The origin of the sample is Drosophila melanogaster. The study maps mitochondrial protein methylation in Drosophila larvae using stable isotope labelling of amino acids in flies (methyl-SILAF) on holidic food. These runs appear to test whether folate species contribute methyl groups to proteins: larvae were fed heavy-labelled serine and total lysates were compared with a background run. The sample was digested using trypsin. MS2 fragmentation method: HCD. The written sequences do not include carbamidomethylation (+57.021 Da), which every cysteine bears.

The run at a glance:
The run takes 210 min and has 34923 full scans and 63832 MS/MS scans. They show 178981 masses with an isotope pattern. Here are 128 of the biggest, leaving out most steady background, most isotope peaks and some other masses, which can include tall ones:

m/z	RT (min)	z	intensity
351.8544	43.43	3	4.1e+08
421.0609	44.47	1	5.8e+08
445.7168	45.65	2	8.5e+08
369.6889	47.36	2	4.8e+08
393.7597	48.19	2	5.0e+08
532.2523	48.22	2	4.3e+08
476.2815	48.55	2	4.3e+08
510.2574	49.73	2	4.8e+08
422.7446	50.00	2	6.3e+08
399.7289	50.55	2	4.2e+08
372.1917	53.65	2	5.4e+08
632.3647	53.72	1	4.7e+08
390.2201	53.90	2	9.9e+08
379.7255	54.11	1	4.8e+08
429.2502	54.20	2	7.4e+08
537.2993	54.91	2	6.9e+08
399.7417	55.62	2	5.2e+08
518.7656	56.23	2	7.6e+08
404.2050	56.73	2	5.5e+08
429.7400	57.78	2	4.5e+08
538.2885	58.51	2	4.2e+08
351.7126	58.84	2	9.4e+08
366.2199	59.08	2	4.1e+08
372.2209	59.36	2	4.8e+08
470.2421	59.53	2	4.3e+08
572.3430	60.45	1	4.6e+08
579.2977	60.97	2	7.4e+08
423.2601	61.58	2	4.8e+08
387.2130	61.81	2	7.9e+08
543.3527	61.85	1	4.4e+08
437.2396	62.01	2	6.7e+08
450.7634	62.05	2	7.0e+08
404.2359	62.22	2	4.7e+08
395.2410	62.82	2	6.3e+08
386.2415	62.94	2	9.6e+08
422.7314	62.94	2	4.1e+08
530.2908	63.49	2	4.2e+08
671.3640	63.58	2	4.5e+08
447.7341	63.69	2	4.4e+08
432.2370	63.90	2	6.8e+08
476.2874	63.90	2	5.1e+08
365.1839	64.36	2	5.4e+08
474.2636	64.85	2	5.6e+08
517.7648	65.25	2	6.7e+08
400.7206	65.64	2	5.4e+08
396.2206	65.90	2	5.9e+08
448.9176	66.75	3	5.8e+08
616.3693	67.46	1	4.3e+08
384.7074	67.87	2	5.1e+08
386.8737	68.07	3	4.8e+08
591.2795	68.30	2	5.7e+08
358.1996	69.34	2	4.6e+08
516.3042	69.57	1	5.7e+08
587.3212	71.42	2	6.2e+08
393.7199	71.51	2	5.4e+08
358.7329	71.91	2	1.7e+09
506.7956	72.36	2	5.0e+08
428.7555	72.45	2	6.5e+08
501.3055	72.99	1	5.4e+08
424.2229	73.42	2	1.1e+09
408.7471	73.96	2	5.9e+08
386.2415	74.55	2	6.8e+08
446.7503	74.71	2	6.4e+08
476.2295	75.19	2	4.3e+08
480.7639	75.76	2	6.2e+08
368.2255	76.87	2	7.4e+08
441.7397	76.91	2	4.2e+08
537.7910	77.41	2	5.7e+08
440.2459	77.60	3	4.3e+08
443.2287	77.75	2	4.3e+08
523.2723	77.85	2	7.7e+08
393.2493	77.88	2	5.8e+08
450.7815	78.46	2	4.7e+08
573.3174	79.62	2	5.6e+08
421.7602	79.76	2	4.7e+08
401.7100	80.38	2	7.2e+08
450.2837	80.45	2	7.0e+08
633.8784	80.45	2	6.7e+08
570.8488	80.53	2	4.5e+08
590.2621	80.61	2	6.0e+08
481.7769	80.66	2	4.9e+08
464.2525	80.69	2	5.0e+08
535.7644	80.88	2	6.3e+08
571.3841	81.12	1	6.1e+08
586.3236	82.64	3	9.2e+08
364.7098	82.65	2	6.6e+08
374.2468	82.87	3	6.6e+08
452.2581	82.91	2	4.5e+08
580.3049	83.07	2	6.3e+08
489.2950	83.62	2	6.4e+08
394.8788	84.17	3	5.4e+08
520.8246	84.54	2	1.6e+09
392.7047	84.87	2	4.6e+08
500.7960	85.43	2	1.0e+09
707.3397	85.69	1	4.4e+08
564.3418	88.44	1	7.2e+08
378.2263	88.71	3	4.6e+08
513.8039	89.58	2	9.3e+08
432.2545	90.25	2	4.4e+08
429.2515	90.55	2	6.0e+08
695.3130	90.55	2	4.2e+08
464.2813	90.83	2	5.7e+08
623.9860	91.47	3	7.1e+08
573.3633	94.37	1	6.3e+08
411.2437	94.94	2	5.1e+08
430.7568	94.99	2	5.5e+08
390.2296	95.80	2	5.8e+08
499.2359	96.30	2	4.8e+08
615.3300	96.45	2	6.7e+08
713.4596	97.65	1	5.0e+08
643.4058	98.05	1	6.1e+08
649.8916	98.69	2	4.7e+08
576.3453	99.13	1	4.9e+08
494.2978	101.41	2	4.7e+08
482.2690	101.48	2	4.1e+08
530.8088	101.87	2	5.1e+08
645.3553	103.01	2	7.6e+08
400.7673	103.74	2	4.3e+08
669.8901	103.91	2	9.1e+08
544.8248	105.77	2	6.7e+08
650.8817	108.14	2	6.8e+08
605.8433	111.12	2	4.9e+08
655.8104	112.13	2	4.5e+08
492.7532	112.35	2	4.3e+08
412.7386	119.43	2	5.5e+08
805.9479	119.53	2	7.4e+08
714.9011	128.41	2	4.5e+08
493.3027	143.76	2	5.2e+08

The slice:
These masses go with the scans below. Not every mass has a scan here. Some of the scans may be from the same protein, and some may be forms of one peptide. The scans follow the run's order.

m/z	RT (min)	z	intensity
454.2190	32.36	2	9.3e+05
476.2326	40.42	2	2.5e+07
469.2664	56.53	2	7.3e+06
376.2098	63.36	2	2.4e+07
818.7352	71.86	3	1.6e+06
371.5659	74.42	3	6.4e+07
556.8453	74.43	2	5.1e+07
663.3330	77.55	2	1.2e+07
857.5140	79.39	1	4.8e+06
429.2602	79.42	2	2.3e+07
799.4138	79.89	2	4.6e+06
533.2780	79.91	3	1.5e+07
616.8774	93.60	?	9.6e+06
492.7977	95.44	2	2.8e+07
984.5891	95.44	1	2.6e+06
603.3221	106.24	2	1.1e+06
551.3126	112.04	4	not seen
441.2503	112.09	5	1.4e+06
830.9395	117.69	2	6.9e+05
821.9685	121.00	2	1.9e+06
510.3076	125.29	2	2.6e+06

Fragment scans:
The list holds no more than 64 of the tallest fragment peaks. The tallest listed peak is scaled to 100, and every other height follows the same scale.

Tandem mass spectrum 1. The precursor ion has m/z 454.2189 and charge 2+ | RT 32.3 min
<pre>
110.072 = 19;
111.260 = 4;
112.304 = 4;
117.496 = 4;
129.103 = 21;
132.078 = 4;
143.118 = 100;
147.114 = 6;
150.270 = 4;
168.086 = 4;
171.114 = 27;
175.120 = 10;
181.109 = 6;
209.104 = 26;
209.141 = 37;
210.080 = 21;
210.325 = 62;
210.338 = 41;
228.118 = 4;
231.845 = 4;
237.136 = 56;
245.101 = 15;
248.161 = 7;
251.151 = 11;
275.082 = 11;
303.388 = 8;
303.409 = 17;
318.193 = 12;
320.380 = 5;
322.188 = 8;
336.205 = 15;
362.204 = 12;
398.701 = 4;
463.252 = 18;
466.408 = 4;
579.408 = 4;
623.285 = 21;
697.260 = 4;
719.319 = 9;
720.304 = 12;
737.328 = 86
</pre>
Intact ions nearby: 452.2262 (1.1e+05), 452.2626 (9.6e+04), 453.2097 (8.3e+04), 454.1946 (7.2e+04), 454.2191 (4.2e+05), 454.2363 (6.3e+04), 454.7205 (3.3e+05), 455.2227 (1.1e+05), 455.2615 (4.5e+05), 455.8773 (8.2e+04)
Assignments: {"y1-H2O": 129.103, "a2": 143.118, "y1": 147.114, "b2": 171.114, "y2": 248.161, "y3": 362.204, "y4": 463.252, "y5": 623.285, "y6-H2O": 719.319, "y6-NH3": 720.304, "y6": 737.328}
ID: AVNCTNTK - 99%
Source protein: (S)-3-amino-2-methylpropionate transaminase (Gabat, Q8MYV0)

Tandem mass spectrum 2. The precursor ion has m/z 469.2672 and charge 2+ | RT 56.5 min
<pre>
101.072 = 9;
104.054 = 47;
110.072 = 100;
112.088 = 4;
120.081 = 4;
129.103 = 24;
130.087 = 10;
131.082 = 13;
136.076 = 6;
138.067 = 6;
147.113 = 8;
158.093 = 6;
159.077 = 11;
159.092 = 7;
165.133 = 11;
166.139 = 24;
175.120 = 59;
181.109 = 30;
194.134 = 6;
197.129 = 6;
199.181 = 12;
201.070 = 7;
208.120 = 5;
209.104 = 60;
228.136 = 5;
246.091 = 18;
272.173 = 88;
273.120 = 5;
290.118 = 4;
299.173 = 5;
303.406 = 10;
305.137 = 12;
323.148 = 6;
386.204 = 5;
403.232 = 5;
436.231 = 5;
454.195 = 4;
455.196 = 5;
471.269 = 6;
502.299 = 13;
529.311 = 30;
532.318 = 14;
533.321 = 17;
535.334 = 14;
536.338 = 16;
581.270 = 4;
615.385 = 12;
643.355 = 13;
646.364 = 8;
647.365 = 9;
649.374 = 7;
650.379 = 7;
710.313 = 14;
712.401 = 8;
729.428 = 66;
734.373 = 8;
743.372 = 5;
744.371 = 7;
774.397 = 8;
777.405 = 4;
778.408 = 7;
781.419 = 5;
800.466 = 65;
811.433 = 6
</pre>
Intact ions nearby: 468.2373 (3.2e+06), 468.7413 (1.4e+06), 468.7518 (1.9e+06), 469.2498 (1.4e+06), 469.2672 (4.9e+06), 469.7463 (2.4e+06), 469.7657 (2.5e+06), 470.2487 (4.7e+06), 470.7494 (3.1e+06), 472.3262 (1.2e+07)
Assignments: {"immonium H": 110.072, "immonium R-NH3": 112.088, "y1-NH3": 158.093, "y1": 175.120, "a2": 181.109, "b2": 209.104, "internal NI": 228.136, "y2-NH3": 273.120, "internal ANI": 299.173, "b3-H2O": 305.137, "b3": 323.148, "y3-NH3": 386.204, "y3": 403.232, "b4": 436.231, "y4": 502.299, "y5": 615.385, "y6-NH3": 712.401, "y6": 729.428, "y7": 800.466}
ID: HANIVLDR - 99%
Source protein: (S)-3-amino-2-methylpropionate transaminase (Gabat, Q8MYV0)

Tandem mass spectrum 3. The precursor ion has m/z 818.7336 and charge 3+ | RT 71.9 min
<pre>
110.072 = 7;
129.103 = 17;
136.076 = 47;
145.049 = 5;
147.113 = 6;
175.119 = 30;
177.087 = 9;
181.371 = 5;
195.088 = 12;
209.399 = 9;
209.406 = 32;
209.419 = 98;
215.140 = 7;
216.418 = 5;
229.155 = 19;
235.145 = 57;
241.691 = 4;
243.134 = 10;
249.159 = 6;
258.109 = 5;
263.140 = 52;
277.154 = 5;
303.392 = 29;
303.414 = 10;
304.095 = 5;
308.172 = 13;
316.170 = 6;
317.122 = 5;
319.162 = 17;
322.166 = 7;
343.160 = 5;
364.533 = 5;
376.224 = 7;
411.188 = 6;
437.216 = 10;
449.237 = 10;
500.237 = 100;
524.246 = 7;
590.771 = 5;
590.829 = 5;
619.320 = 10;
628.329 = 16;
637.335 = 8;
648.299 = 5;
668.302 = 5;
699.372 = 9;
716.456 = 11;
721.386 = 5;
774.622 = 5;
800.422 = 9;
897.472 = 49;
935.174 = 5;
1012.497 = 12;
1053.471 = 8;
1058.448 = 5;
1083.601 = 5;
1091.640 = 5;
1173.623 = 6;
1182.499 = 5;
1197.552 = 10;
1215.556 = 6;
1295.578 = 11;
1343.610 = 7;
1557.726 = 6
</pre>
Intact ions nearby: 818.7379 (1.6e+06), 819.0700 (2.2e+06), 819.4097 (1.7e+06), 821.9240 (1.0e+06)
Assignments: {"immonium H": 110.072, "immonium Y": 136.076, "y2": 177.087, "internal IE-CO": 215.140, "a2": 235.145, "internal IE": 243.134, "internal YI-CO": 249.159, "internal EQ": 258.109, "b2": 263.140, "internal YI": 277.154, "internal QVD": 343.160, "b3": 376.224, "internal PPES": 411.188, "y9²⁺": 449.237, "y5": 500.237, "y6": 628.329, "y7": 699.372, "y8": 800.422, "y9": 897.472, "y10": 1012.497, "b10-H2O": 1197.552, "b10": 1215.556, "b11": 1343.610, "b13": 1557.726}
ID: VYIEQEQHSTQVDPTAKPPESA - 99%
Source protein: Ubiquinol-cytochrome c reductase complex assembly factor 6 (sloth2, B7Z0X7)

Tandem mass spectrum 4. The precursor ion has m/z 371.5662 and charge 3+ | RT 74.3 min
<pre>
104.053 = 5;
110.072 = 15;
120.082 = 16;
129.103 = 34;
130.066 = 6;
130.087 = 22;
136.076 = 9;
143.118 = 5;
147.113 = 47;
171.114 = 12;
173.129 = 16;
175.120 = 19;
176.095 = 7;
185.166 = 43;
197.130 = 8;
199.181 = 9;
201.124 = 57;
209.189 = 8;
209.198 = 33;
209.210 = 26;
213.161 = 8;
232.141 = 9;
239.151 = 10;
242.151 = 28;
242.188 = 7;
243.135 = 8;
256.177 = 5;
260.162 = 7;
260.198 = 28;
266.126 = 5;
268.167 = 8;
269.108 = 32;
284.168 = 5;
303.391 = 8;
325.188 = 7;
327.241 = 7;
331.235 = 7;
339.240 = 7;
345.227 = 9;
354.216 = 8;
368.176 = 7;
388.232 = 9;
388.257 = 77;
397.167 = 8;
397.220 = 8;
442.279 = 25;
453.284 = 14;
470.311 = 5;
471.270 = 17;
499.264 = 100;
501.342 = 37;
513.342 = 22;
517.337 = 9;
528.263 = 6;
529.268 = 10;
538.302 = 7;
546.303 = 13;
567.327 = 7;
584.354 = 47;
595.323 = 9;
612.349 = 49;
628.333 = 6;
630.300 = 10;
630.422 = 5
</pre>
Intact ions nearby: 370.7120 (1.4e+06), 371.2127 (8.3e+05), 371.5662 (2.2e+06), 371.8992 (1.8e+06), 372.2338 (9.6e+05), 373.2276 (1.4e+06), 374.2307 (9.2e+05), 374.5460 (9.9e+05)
Assignments: {"y1-H2O": 129.103, "y1-NH3": 130.087, "y1": 147.113, "b2-NH3": 239.151, "internal IGA": 242.151, "y2-H2O": 242.188, "b2": 256.177, "y2": 260.198, "y3": 331.235, "b6-H2O²⁺": 354.216, "y4": 388.257, "a4": 471.270, "b4": 499.264, "y5": 501.342, "a5": 584.354, "b5-NH3": 595.323, "b5": 612.349}
ID: VRDQIIGALK - 99%
Source protein: (S)-3-amino-2-methylpropionate transaminase (Gabat, Q8MYV0)

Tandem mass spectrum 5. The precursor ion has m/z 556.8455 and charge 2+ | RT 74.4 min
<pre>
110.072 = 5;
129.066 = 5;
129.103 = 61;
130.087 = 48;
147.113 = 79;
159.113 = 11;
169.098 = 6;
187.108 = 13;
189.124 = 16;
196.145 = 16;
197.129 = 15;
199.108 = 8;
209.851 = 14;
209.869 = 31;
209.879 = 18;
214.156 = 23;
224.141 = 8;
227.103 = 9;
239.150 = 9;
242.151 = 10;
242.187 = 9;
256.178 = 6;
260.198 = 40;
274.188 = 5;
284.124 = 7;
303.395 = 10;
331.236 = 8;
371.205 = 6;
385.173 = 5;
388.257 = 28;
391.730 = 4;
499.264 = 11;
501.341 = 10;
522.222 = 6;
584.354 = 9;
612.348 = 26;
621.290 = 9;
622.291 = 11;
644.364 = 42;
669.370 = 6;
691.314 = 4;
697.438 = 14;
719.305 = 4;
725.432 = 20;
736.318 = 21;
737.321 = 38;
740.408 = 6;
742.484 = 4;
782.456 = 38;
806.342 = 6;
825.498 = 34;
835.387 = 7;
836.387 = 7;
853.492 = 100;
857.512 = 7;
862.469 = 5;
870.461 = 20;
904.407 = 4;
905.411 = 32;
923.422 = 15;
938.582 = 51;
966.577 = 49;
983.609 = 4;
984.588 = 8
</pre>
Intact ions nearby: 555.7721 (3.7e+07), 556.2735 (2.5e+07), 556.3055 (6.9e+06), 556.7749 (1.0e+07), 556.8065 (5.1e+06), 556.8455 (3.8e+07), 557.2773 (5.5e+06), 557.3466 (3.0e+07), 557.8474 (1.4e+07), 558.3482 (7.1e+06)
The same neutral mass as scan 4, at another charge and at about the same time. The peaks in common include scan 4's b2, b4, b5, y1, y2, y3, y4 and y5.
Assignments: {"internal GA": 129.066, "y1-H2O": 129.103, "y1-NH3": 130.087, "y1": 147.113, "internal QI-CO": 214.156, "b2-NH3": 239.150, "internal QI": 242.151, "y2-H2O": 242.187, "b2": 256.178, "y2": 260.198, "y3": 331.236, "b3": 371.205, "y4": 388.257, "b7²⁺": 391.730, "b4": 499.264, "y5": 501.341, "a5": 584.354, "b5": 612.348, "a6": 697.438, "b6": 725.432, "y7": 742.484, "b7": 782.456, "a8": 825.498, "b8": 853.492, "y8": 857.512, "a9": 938.582, "b9": 966.577}
ID: VRDQIIGALK - 99%
Source protein: (S)-3-amino-2-methylpropionate transaminase (Gabat, Q8MYV0)

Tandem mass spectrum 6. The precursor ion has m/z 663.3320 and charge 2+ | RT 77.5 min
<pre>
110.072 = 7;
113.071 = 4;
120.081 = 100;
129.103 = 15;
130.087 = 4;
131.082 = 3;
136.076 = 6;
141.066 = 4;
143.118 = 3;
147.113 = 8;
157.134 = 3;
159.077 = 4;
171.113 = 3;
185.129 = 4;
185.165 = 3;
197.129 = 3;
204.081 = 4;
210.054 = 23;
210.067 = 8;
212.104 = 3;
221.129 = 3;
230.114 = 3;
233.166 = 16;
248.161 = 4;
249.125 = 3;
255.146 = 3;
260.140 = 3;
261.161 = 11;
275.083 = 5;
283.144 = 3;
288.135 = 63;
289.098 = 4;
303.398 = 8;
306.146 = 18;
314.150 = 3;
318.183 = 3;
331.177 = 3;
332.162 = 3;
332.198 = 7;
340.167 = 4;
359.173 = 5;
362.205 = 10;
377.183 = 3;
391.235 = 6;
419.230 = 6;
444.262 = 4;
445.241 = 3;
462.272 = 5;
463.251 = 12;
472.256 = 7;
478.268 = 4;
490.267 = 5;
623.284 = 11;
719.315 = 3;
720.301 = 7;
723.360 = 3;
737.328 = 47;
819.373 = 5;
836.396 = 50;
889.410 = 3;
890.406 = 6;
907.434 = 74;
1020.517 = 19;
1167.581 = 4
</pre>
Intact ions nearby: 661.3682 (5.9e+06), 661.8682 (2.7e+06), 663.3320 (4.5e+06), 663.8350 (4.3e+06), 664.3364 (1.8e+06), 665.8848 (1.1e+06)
Against scan 1, the neutral mass is about 418.23 Da heavier. The peaks in common include that scan's y1, y2, y3, y4, y5 and y6.
Assignments: {"immonium F": 120.081, "y1-H2O": 129.103, "y1-NH3": 130.087, "a2": 131.082, "b2-H2O": 141.066, "internal AV-CO": 143.118, "y1": 147.113, "internal LA-CO": 157.134, "b2": 159.077, "internal AV": 171.113, "internal LA": 185.129, "internal TF-CO": 221.129, "internal FL-CO": 233.166, "y2": 248.161, "internal TF": 249.125, "internal FL": 261.161, "internal NC": 275.083, "b3-H2O": 288.135, "b3": 306.146, "internal FLA": 332.198, "y3": 362.205, "a4": 391.235, "b4": 419.230, "y4-H2O": 445.241, "a5": 462.272, "y4": 463.251, "b5-H2O": 472.256, "b5": 490.267, "y5": 623.284, "y6-H2O": 719.315, "y6-NH3": 720.301, "y6": 737.328, "y7-NH3": 819.373, "y7": 836.396, "y8-NH3": 890.406, "y8": 907.434, "y9": 1020.517, "y10": 1167.581}
ID: GTFLAVNCTNTK - 99%
Source protein: (S)-3-amino-2-methylpropionate transaminase (Gabat, Q8MYV0)

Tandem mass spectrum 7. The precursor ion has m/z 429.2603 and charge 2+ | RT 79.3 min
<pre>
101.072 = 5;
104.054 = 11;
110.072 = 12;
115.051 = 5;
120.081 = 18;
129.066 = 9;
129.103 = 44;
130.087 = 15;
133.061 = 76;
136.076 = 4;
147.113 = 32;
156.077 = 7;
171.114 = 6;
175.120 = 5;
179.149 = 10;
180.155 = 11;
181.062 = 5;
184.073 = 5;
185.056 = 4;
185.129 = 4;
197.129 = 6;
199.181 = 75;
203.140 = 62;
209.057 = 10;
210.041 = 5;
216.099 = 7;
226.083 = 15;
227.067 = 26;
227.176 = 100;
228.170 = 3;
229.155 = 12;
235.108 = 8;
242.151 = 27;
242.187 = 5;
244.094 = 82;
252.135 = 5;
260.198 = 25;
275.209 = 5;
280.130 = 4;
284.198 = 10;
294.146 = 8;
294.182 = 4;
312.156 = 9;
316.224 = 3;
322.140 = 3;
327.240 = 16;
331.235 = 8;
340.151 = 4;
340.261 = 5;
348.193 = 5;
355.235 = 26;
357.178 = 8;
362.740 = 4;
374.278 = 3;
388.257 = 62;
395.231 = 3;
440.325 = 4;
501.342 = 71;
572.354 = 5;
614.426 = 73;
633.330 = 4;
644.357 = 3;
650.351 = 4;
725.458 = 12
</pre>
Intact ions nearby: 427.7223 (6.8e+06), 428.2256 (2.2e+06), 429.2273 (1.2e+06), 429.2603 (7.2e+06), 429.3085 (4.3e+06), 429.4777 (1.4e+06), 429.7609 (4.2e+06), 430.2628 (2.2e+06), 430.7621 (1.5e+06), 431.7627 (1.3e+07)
Compared with scan 5, this peptide measures about 255.17 Da lighter. Shared peaks include scan 5's y1, y2, y3, y4 and y5. Shifted by that mass: that scan's b4 to 244.094 (b2 here), b5 to 357.178 (b3 here).
Assignments: {"immonium Q": 101.072, "y1-H2O": 129.103, "y1-NH3": 130.087, "y1": 147.113, "a2": 216.099, "b2-H2O": 226.083, "b2-NH3": 227.067, "internal IGA": 242.151, "y2-H2O": 242.187, "b2": 244.094, "y2": 260.198, "internal IIG": 284.198, "y3": 331.235, "b3-NH3": 340.151, "internal QII": 355.235, "b3": 357.178, "y4": 388.257, "y5": 501.342, "y6": 614.426, "y7-NH3": 725.458}
ID: DQIIGALK - 99%
Source protein: (S)-3-amino-2-methylpropionate transaminase (Gabat, Q8MYV0)

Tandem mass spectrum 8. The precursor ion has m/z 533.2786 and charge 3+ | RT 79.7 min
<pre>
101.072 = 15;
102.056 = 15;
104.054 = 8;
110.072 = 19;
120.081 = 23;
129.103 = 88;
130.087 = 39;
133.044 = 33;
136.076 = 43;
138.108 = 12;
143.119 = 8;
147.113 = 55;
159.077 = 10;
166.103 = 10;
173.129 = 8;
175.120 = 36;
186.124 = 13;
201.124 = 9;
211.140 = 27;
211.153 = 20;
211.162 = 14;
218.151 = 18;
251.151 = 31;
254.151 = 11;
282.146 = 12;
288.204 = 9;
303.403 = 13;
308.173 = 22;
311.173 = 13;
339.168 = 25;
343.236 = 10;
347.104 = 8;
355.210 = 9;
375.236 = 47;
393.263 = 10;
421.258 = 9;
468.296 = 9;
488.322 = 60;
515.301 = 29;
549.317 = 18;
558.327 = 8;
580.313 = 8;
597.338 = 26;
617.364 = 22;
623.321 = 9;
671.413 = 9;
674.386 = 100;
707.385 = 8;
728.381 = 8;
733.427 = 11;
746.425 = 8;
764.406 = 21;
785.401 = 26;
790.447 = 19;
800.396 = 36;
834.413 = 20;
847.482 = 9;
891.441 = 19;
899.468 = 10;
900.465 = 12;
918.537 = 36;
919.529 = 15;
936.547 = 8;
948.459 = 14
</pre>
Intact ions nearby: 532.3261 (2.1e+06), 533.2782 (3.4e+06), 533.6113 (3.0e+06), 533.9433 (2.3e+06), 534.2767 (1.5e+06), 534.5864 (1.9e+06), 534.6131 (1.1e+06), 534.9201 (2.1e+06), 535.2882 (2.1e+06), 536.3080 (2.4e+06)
Assignments: {"immonium Q": 101.072, "immonium E": 102.056, "immonium H": 110.072, "immonium C(cam)": 133.044, "y1": 175.120, "b2": 251.151, "y2": 288.204, "b3": 308.173, "internal CGE": 347.104, "y3": 375.236, "a4": 393.263, "b4": 421.258, "y4": 488.322, "b5": 549.317, "y5": 617.364, "y6": 674.386, "b7": 707.385, "b8": 764.406, "y7": 834.413, "y8": 891.441, "y9": 948.459}
ID: LHGIQTGGCGEISIR - 99%
Source protein: (S)-3-amino-2-methylpropionate transaminase (Gabat, Q8MYV0)

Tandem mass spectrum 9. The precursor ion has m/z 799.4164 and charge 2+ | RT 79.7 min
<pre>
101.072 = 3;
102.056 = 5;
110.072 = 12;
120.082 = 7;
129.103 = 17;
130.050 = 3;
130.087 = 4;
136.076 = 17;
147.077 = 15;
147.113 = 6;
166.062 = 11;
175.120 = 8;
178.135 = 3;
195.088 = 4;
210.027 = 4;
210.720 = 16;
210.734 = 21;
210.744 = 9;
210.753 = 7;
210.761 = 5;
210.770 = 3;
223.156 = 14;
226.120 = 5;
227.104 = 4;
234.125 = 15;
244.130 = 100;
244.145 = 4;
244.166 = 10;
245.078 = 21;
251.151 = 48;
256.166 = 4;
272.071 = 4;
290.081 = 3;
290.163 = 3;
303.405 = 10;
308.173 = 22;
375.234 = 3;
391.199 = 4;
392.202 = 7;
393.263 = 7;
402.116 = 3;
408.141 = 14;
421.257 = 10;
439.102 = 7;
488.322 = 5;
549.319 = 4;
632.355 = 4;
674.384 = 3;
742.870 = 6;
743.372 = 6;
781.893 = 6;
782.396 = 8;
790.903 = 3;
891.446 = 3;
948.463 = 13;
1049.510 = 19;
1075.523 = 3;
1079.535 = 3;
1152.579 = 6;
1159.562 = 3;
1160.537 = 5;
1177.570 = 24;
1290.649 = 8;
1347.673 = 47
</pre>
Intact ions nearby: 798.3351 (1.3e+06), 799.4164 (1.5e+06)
The same neutral mass as scan 8, in a different charge state and at about the same time. Shared peaks include scan 8's b4, b5, y1, y3, y4, y6, y8 and y9.
Assignments: {"immonium Q": 101.072, "immonium E": 102.056, "immonium H": 110.072, "y1": 175.120, "a2": 223.156, "b2": 251.151, "b3-H2O": 290.163, "b3": 308.173, "y3": 375.234, "a4": 393.263, "b4": 421.257, "y4": 488.322, "b5": 549.319, "b6-H2O": 632.355, "y6": 674.384, "y14²⁺": 742.870, "y14²⁺ isotope": 743.372, "prec-NH3²⁺": 790.903, "y8": 891.446, "y9": 948.463, "y10": 1049.510, "y11-H2O": 1159.562, "y11-NH3": 1160.537, "y11": 1177.570, "y12": 1290.649, "y13": 1347.673}
ID: LHGIQTGGCGEISIR - 99%
Source protein: (S)-3-amino-2-methylpropionate transaminase (Gabat, Q8MYV0)

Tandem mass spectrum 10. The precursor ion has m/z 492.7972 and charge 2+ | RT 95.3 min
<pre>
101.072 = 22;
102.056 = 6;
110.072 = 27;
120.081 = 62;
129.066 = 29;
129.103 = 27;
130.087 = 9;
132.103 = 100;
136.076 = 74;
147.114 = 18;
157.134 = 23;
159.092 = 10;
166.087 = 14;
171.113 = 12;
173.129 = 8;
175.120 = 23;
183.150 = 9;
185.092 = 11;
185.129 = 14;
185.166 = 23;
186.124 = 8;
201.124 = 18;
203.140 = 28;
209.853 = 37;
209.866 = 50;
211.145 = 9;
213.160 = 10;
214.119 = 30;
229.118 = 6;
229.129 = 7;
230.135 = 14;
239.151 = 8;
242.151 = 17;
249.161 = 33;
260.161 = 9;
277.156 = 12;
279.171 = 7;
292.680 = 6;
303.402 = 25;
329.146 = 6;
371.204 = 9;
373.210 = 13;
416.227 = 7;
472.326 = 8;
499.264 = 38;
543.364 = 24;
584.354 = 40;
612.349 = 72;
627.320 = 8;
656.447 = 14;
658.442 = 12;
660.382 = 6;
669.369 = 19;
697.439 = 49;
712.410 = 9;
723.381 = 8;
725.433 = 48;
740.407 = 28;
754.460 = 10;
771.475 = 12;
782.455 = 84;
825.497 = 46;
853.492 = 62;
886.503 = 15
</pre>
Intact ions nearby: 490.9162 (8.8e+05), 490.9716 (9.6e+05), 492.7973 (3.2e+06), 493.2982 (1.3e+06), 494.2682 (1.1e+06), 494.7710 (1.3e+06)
Against scan 5, this peptide measures about 128.10 Da lighter. Recurring here: that scan's b3, b4, b5, b6, b7 and b8. Moved by the same mass: scan 5's y2 to 132.103 (y1 here), y3 to 203.140 (y2 here), y4 to 260.161 (y3 here).
Assignments: {"immonium Q": 101.072, "y1": 132.103, "y2-H2O": 185.129, "y2": 203.140, "b2-NH3": 239.151, "y3-H2O": 242.151, "y3": 260.161, "b3": 371.204, "b4": 499.264, "a5": 584.354, "b5": 612.349, "a6": 697.439, "b6": 725.433, "a7": 754.460, "b7": 782.455, "a8": 825.497, "b8": 853.492}
ID: VRDQIIGAL - 99%
Source protein: (S)-3-amino-2-methylpropionate transaminase (Gabat, Q8MYV0)

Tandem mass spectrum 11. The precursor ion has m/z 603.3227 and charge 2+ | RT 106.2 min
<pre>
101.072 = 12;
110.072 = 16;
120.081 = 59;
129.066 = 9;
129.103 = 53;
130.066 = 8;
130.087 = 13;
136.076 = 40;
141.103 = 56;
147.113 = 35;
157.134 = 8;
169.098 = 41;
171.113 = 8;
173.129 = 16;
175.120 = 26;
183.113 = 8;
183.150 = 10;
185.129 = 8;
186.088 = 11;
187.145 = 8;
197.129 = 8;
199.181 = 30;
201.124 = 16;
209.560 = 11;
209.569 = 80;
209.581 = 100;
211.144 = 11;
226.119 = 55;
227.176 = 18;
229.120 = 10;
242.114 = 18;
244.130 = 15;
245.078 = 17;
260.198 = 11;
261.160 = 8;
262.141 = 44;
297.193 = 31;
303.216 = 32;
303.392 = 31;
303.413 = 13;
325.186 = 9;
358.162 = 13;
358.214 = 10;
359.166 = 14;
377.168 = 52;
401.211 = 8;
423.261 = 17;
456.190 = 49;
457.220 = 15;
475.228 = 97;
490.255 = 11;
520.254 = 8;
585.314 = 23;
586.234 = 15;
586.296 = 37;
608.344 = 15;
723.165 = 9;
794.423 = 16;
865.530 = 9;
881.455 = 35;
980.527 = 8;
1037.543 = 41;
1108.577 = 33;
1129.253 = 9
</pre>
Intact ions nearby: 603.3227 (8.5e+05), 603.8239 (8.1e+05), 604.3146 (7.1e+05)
Assignments: {"immonium Q": 101.072, "y1-H2O": 129.103, "y1-NH3": 130.087, "immonium Y": 136.076, "a2": 141.103, "y1": 147.113, "b2": 169.098, "b3": 226.119, "internal GVS": 244.130, "y2": 260.198, "a4": 297.193, "b4": 325.186, "y3": 423.261, "y5": 608.344, "y6": 794.423, "y7": 881.455, "y8": 980.527, "y9": 1037.543, "y10": 1108.577}
ID: PAGVSWGQYLK - 99%
Source protein: Ubiquinol-cytochrome c reductase complex assembly factor 6 (sloth2, B7Z0X7)

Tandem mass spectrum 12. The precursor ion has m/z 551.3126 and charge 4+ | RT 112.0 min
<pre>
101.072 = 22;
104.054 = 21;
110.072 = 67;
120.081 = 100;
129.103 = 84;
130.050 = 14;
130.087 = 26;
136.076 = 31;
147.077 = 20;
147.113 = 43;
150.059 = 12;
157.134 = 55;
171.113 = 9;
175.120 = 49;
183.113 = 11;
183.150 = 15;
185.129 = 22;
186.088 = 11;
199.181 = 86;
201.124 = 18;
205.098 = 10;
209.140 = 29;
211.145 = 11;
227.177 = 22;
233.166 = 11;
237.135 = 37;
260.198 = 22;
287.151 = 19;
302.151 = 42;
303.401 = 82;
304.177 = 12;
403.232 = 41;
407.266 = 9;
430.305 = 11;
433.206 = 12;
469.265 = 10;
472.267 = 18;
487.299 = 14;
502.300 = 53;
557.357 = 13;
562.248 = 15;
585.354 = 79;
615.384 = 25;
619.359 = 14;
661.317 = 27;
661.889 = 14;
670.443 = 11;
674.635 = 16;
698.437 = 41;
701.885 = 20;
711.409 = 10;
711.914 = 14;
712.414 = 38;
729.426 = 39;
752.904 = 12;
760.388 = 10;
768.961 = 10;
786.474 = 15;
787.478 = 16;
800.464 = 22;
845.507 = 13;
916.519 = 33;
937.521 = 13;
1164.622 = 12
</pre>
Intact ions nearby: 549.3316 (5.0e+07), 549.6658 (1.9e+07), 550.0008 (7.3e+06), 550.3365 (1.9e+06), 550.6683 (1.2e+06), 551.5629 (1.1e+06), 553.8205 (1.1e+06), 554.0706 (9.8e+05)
Relative to scan 2, this peptide measures about 1264.70 Da heavier. The peaks in common include scan 2's y1, y3, y4, y5, y6 and y7.
Assignments: {"immonium H": 110.072, "immonium F": 120.081, "immonium Y": 136.076, "internal AL-CO": 157.134, "y1": 175.120, "internal AL": 185.129, "internal AN": 186.088, "internal LI-CO": 199.181, "internal LI": 227.177, "b2-NH3": 287.151, "b2": 304.177, "y3": 403.232, "y8²⁺": 469.265, "b4": 472.267, "b8²⁺": 487.299, "y4": 502.300, "a5": 557.357, "b5": 585.354, "y5": 615.384, "a6": 670.443, "b6": 698.437, "b11²⁺": 701.885, "y6-H2O": 711.409, "y6": 729.426, "y12²⁺": 752.904, "y7": 800.464, "b7": 845.507, "y8": 937.521}
ID: FRPALIFKEYHANIVLDR - 99%
Source protein: (S)-3-amino-2-methylpropionate transaminase (Gabat, Q8MYV0)

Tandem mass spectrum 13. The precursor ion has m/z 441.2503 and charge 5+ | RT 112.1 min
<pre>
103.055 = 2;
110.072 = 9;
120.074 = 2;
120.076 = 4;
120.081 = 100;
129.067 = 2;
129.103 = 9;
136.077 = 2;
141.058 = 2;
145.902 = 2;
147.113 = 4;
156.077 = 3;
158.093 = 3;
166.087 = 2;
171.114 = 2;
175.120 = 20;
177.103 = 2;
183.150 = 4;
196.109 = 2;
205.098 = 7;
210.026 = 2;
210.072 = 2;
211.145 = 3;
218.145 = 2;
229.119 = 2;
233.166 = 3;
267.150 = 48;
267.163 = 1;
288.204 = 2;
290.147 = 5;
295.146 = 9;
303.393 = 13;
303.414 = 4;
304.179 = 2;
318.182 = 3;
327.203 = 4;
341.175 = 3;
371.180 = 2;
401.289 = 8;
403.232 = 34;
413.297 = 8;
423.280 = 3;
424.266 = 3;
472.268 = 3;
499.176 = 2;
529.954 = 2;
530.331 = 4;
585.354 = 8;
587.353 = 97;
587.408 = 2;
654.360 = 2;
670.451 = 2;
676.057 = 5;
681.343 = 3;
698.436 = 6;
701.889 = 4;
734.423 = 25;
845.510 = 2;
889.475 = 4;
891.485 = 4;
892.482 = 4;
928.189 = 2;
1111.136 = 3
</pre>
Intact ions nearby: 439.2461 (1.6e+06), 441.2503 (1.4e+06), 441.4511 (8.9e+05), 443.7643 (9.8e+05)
Same neutral mass as scan 12, at another charge and at about the same time. Shared peaks include scan 12's b2, b4, b5, b6, b7, b11²⁺, y1 and y3.
Assignments: {"immonium H": 110.072, "immonium F": 120.081, "immonium Y": 136.077, "y1-NH3": 158.093, "y1": 175.120, "y2": 290.147, "b2": 304.179, "internal NIV": 327.203, "y3": 403.232, "b4": 472.268, "b13³⁺": 529.954, "b5": 585.354, "b6": 698.436, "b11²⁺": 701.889, "b7": 845.510}
ID: FRPALIFKEYHANIVLDR - 99%
Source protein: (S)-3-amino-2-methylpropionate transaminase (Gabat, Q8MYV0)

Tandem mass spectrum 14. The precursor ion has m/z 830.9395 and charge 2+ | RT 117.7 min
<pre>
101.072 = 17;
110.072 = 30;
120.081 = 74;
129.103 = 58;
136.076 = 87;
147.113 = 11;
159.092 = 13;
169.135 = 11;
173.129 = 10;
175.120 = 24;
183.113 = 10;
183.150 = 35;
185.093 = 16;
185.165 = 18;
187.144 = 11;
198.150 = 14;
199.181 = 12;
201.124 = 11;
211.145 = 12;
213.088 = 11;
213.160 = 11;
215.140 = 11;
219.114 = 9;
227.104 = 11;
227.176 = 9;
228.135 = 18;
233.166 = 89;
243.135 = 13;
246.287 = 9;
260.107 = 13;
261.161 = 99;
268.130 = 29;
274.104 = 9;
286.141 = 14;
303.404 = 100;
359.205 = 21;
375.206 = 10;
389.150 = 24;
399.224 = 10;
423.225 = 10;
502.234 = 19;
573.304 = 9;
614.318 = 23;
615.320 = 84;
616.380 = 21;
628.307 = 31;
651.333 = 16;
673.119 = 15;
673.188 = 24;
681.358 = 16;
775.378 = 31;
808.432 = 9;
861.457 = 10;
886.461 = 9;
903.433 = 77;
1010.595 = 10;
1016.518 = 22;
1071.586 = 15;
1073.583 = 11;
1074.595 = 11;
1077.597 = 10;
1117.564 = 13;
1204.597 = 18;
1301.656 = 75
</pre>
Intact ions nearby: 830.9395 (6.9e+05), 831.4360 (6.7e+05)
Assignments: {"immonium F": 120.081, "y1": 175.120, "a2": 233.166, "b2": 261.161, "internal PST-H2O": 268.130, "internal PST": 286.141, "y3": 359.205, "internal PSTI": 399.224, "y6": 628.307, "y13²⁺": 651.333, "y7": 775.378, "y9": 903.433, "y10": 1016.518, "y11": 1117.564, "y12": 1204.597, "y13": 1301.656}
ID: IFVPSTIGAFGPDSPR - 99%
Source protein: L-threonine 3-dehydrogenase, mitochondrial (Tdh, Q9VPE8)

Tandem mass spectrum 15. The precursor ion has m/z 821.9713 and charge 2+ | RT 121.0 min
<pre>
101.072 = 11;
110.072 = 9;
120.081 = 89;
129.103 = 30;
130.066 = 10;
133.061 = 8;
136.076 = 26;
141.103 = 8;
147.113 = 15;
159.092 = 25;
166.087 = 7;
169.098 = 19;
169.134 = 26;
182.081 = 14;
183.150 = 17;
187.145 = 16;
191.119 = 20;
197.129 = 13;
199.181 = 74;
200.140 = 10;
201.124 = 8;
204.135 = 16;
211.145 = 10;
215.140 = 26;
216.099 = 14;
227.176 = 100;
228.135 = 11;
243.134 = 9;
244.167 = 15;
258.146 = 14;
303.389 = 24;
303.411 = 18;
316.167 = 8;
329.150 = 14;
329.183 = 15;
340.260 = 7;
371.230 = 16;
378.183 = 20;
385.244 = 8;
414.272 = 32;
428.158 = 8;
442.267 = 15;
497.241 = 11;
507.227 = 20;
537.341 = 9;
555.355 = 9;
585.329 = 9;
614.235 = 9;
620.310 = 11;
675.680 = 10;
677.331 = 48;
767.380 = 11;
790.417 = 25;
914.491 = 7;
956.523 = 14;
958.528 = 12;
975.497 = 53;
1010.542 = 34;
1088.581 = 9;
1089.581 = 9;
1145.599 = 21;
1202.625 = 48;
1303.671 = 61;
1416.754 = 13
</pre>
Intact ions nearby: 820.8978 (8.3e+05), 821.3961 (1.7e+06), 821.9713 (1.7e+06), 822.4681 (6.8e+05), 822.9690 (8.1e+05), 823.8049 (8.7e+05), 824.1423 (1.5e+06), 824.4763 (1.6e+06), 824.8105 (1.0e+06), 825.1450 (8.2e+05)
Assignments: {"immonium Q": 101.072, "y1-H2O": 129.103, "y1": 147.113, "internal IT-CO": 187.145, "internal IT-H2O": 197.129, "a2": 199.181, "y2-H2O": 200.140, "y2-NH3": 201.124, "internal IT": 215.140, "internal TGG": 216.099, "b2": 227.176, "internal GGL": 228.135, "internal IE": 243.134, "internal ITGG": 329.183, "b3": 340.260, "y3": 378.183, "internal LITG": 385.244, "y4": 507.227, "b6-H2O": 537.341, "b6": 555.355, "y5": 620.310, "y6": 677.331, "y7": 790.417, "y9": 975.497, "y10": 1088.581, "y10 isotope": 1089.581, "y11": 1145.599, "y12": 1202.625, "y13": 1303.671, "y14": 1416.754}
ID: ILITGGLGQLGIECAK - 99%
Source protein: L-threonine 3-dehydrogenase, mitochondrial (Tdh, Q9VPE8)

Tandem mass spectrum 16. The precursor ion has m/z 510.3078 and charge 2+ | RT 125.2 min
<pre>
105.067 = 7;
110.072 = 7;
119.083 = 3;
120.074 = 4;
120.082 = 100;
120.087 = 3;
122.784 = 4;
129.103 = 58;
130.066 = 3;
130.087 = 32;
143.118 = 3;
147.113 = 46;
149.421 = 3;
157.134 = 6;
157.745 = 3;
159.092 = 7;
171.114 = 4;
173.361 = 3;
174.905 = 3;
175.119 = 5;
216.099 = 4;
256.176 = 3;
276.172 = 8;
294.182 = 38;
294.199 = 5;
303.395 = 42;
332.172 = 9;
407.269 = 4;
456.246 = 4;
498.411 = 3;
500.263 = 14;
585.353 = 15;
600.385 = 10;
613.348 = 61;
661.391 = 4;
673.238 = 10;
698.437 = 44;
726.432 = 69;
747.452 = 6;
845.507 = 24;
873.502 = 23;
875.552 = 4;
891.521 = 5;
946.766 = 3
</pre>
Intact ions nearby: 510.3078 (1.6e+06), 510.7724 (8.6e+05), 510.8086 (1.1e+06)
Assignments: {"immonium F": 120.082, "y1-H2O": 129.103, "y1-NH3": 130.087, "y1": 147.113, "y2-H2O": 276.172, "y2": 294.182, "b2": 332.172, "y3": 407.269, "b4": 500.263, "a5": 585.353, "b5": 613.348, "a6": 698.437, "b6": 726.432, "a7": 845.507, "b7": 873.502}
ID: (fo)-FRPALIFK - 75%
Source protein: (S)-3-amino-2-methylpropionate transaminase (Gabat, Q8MYV0), if the peptide is right

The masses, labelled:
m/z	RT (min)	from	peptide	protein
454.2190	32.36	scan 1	AVNCTNTK	Gabat
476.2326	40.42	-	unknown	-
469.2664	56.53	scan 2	HANIVLDR	Gabat
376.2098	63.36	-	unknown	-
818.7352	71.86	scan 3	VYIEQEQHSTQVDPTAKPPESA	sloth2
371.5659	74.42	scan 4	VRDQIIGALK	Gabat
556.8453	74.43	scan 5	VRDQIIGALK	Gabat
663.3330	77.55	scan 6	GTFLAVNCTNTK	Gabat
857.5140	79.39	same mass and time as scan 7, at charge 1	DQIIGALK	Gabat
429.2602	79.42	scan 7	DQIIGALK	Gabat
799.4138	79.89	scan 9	LHGIQTGGCGEISIR	Gabat
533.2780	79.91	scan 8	LHGIQTGGCGEISIR	Gabat
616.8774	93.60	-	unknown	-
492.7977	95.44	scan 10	VRDQIIGAL	Gabat
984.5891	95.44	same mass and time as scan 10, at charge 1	VRDQIIGAL	Gabat
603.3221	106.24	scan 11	PAGVSWGQYLK	sloth2
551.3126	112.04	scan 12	FRPALIFKEYHANIVLDR	Gabat
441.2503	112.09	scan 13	FRPALIFKEYHANIVLDR	Gabat
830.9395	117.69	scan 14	IFVPSTIGAFGPDSPR	Tdh
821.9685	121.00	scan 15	ILITGGLGQLGIECAK	Tdh
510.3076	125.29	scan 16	(fo)-FRPALIFK (uncertain)	Gabat, if the peptide is right

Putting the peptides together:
- Scans 1, 2, 4, 5, 6, 7, 8, 9, 10, 12 and 13: 8 peptides of (S)-3-amino-2-methylpropionate transaminase (Gabat, Q8MYV0). These scans cover residues 424-478 of its 486 residues. Scan 16 may belong here too.
- Scans 3 and 11: 2 peptides of Ubiquinol-cytochrome c reductase complex assembly factor 6 (sloth2, B7Z0X7). These scans cover residues 2-12 and 40-61 of its 61 residues.
- Scans 14 and 15: 2 peptides of L-threonine 3-dehydrogenase, mitochondrial (Tdh, Q9VPE8). These scans cover residues 48-63 and 155-170 of its 367 residues.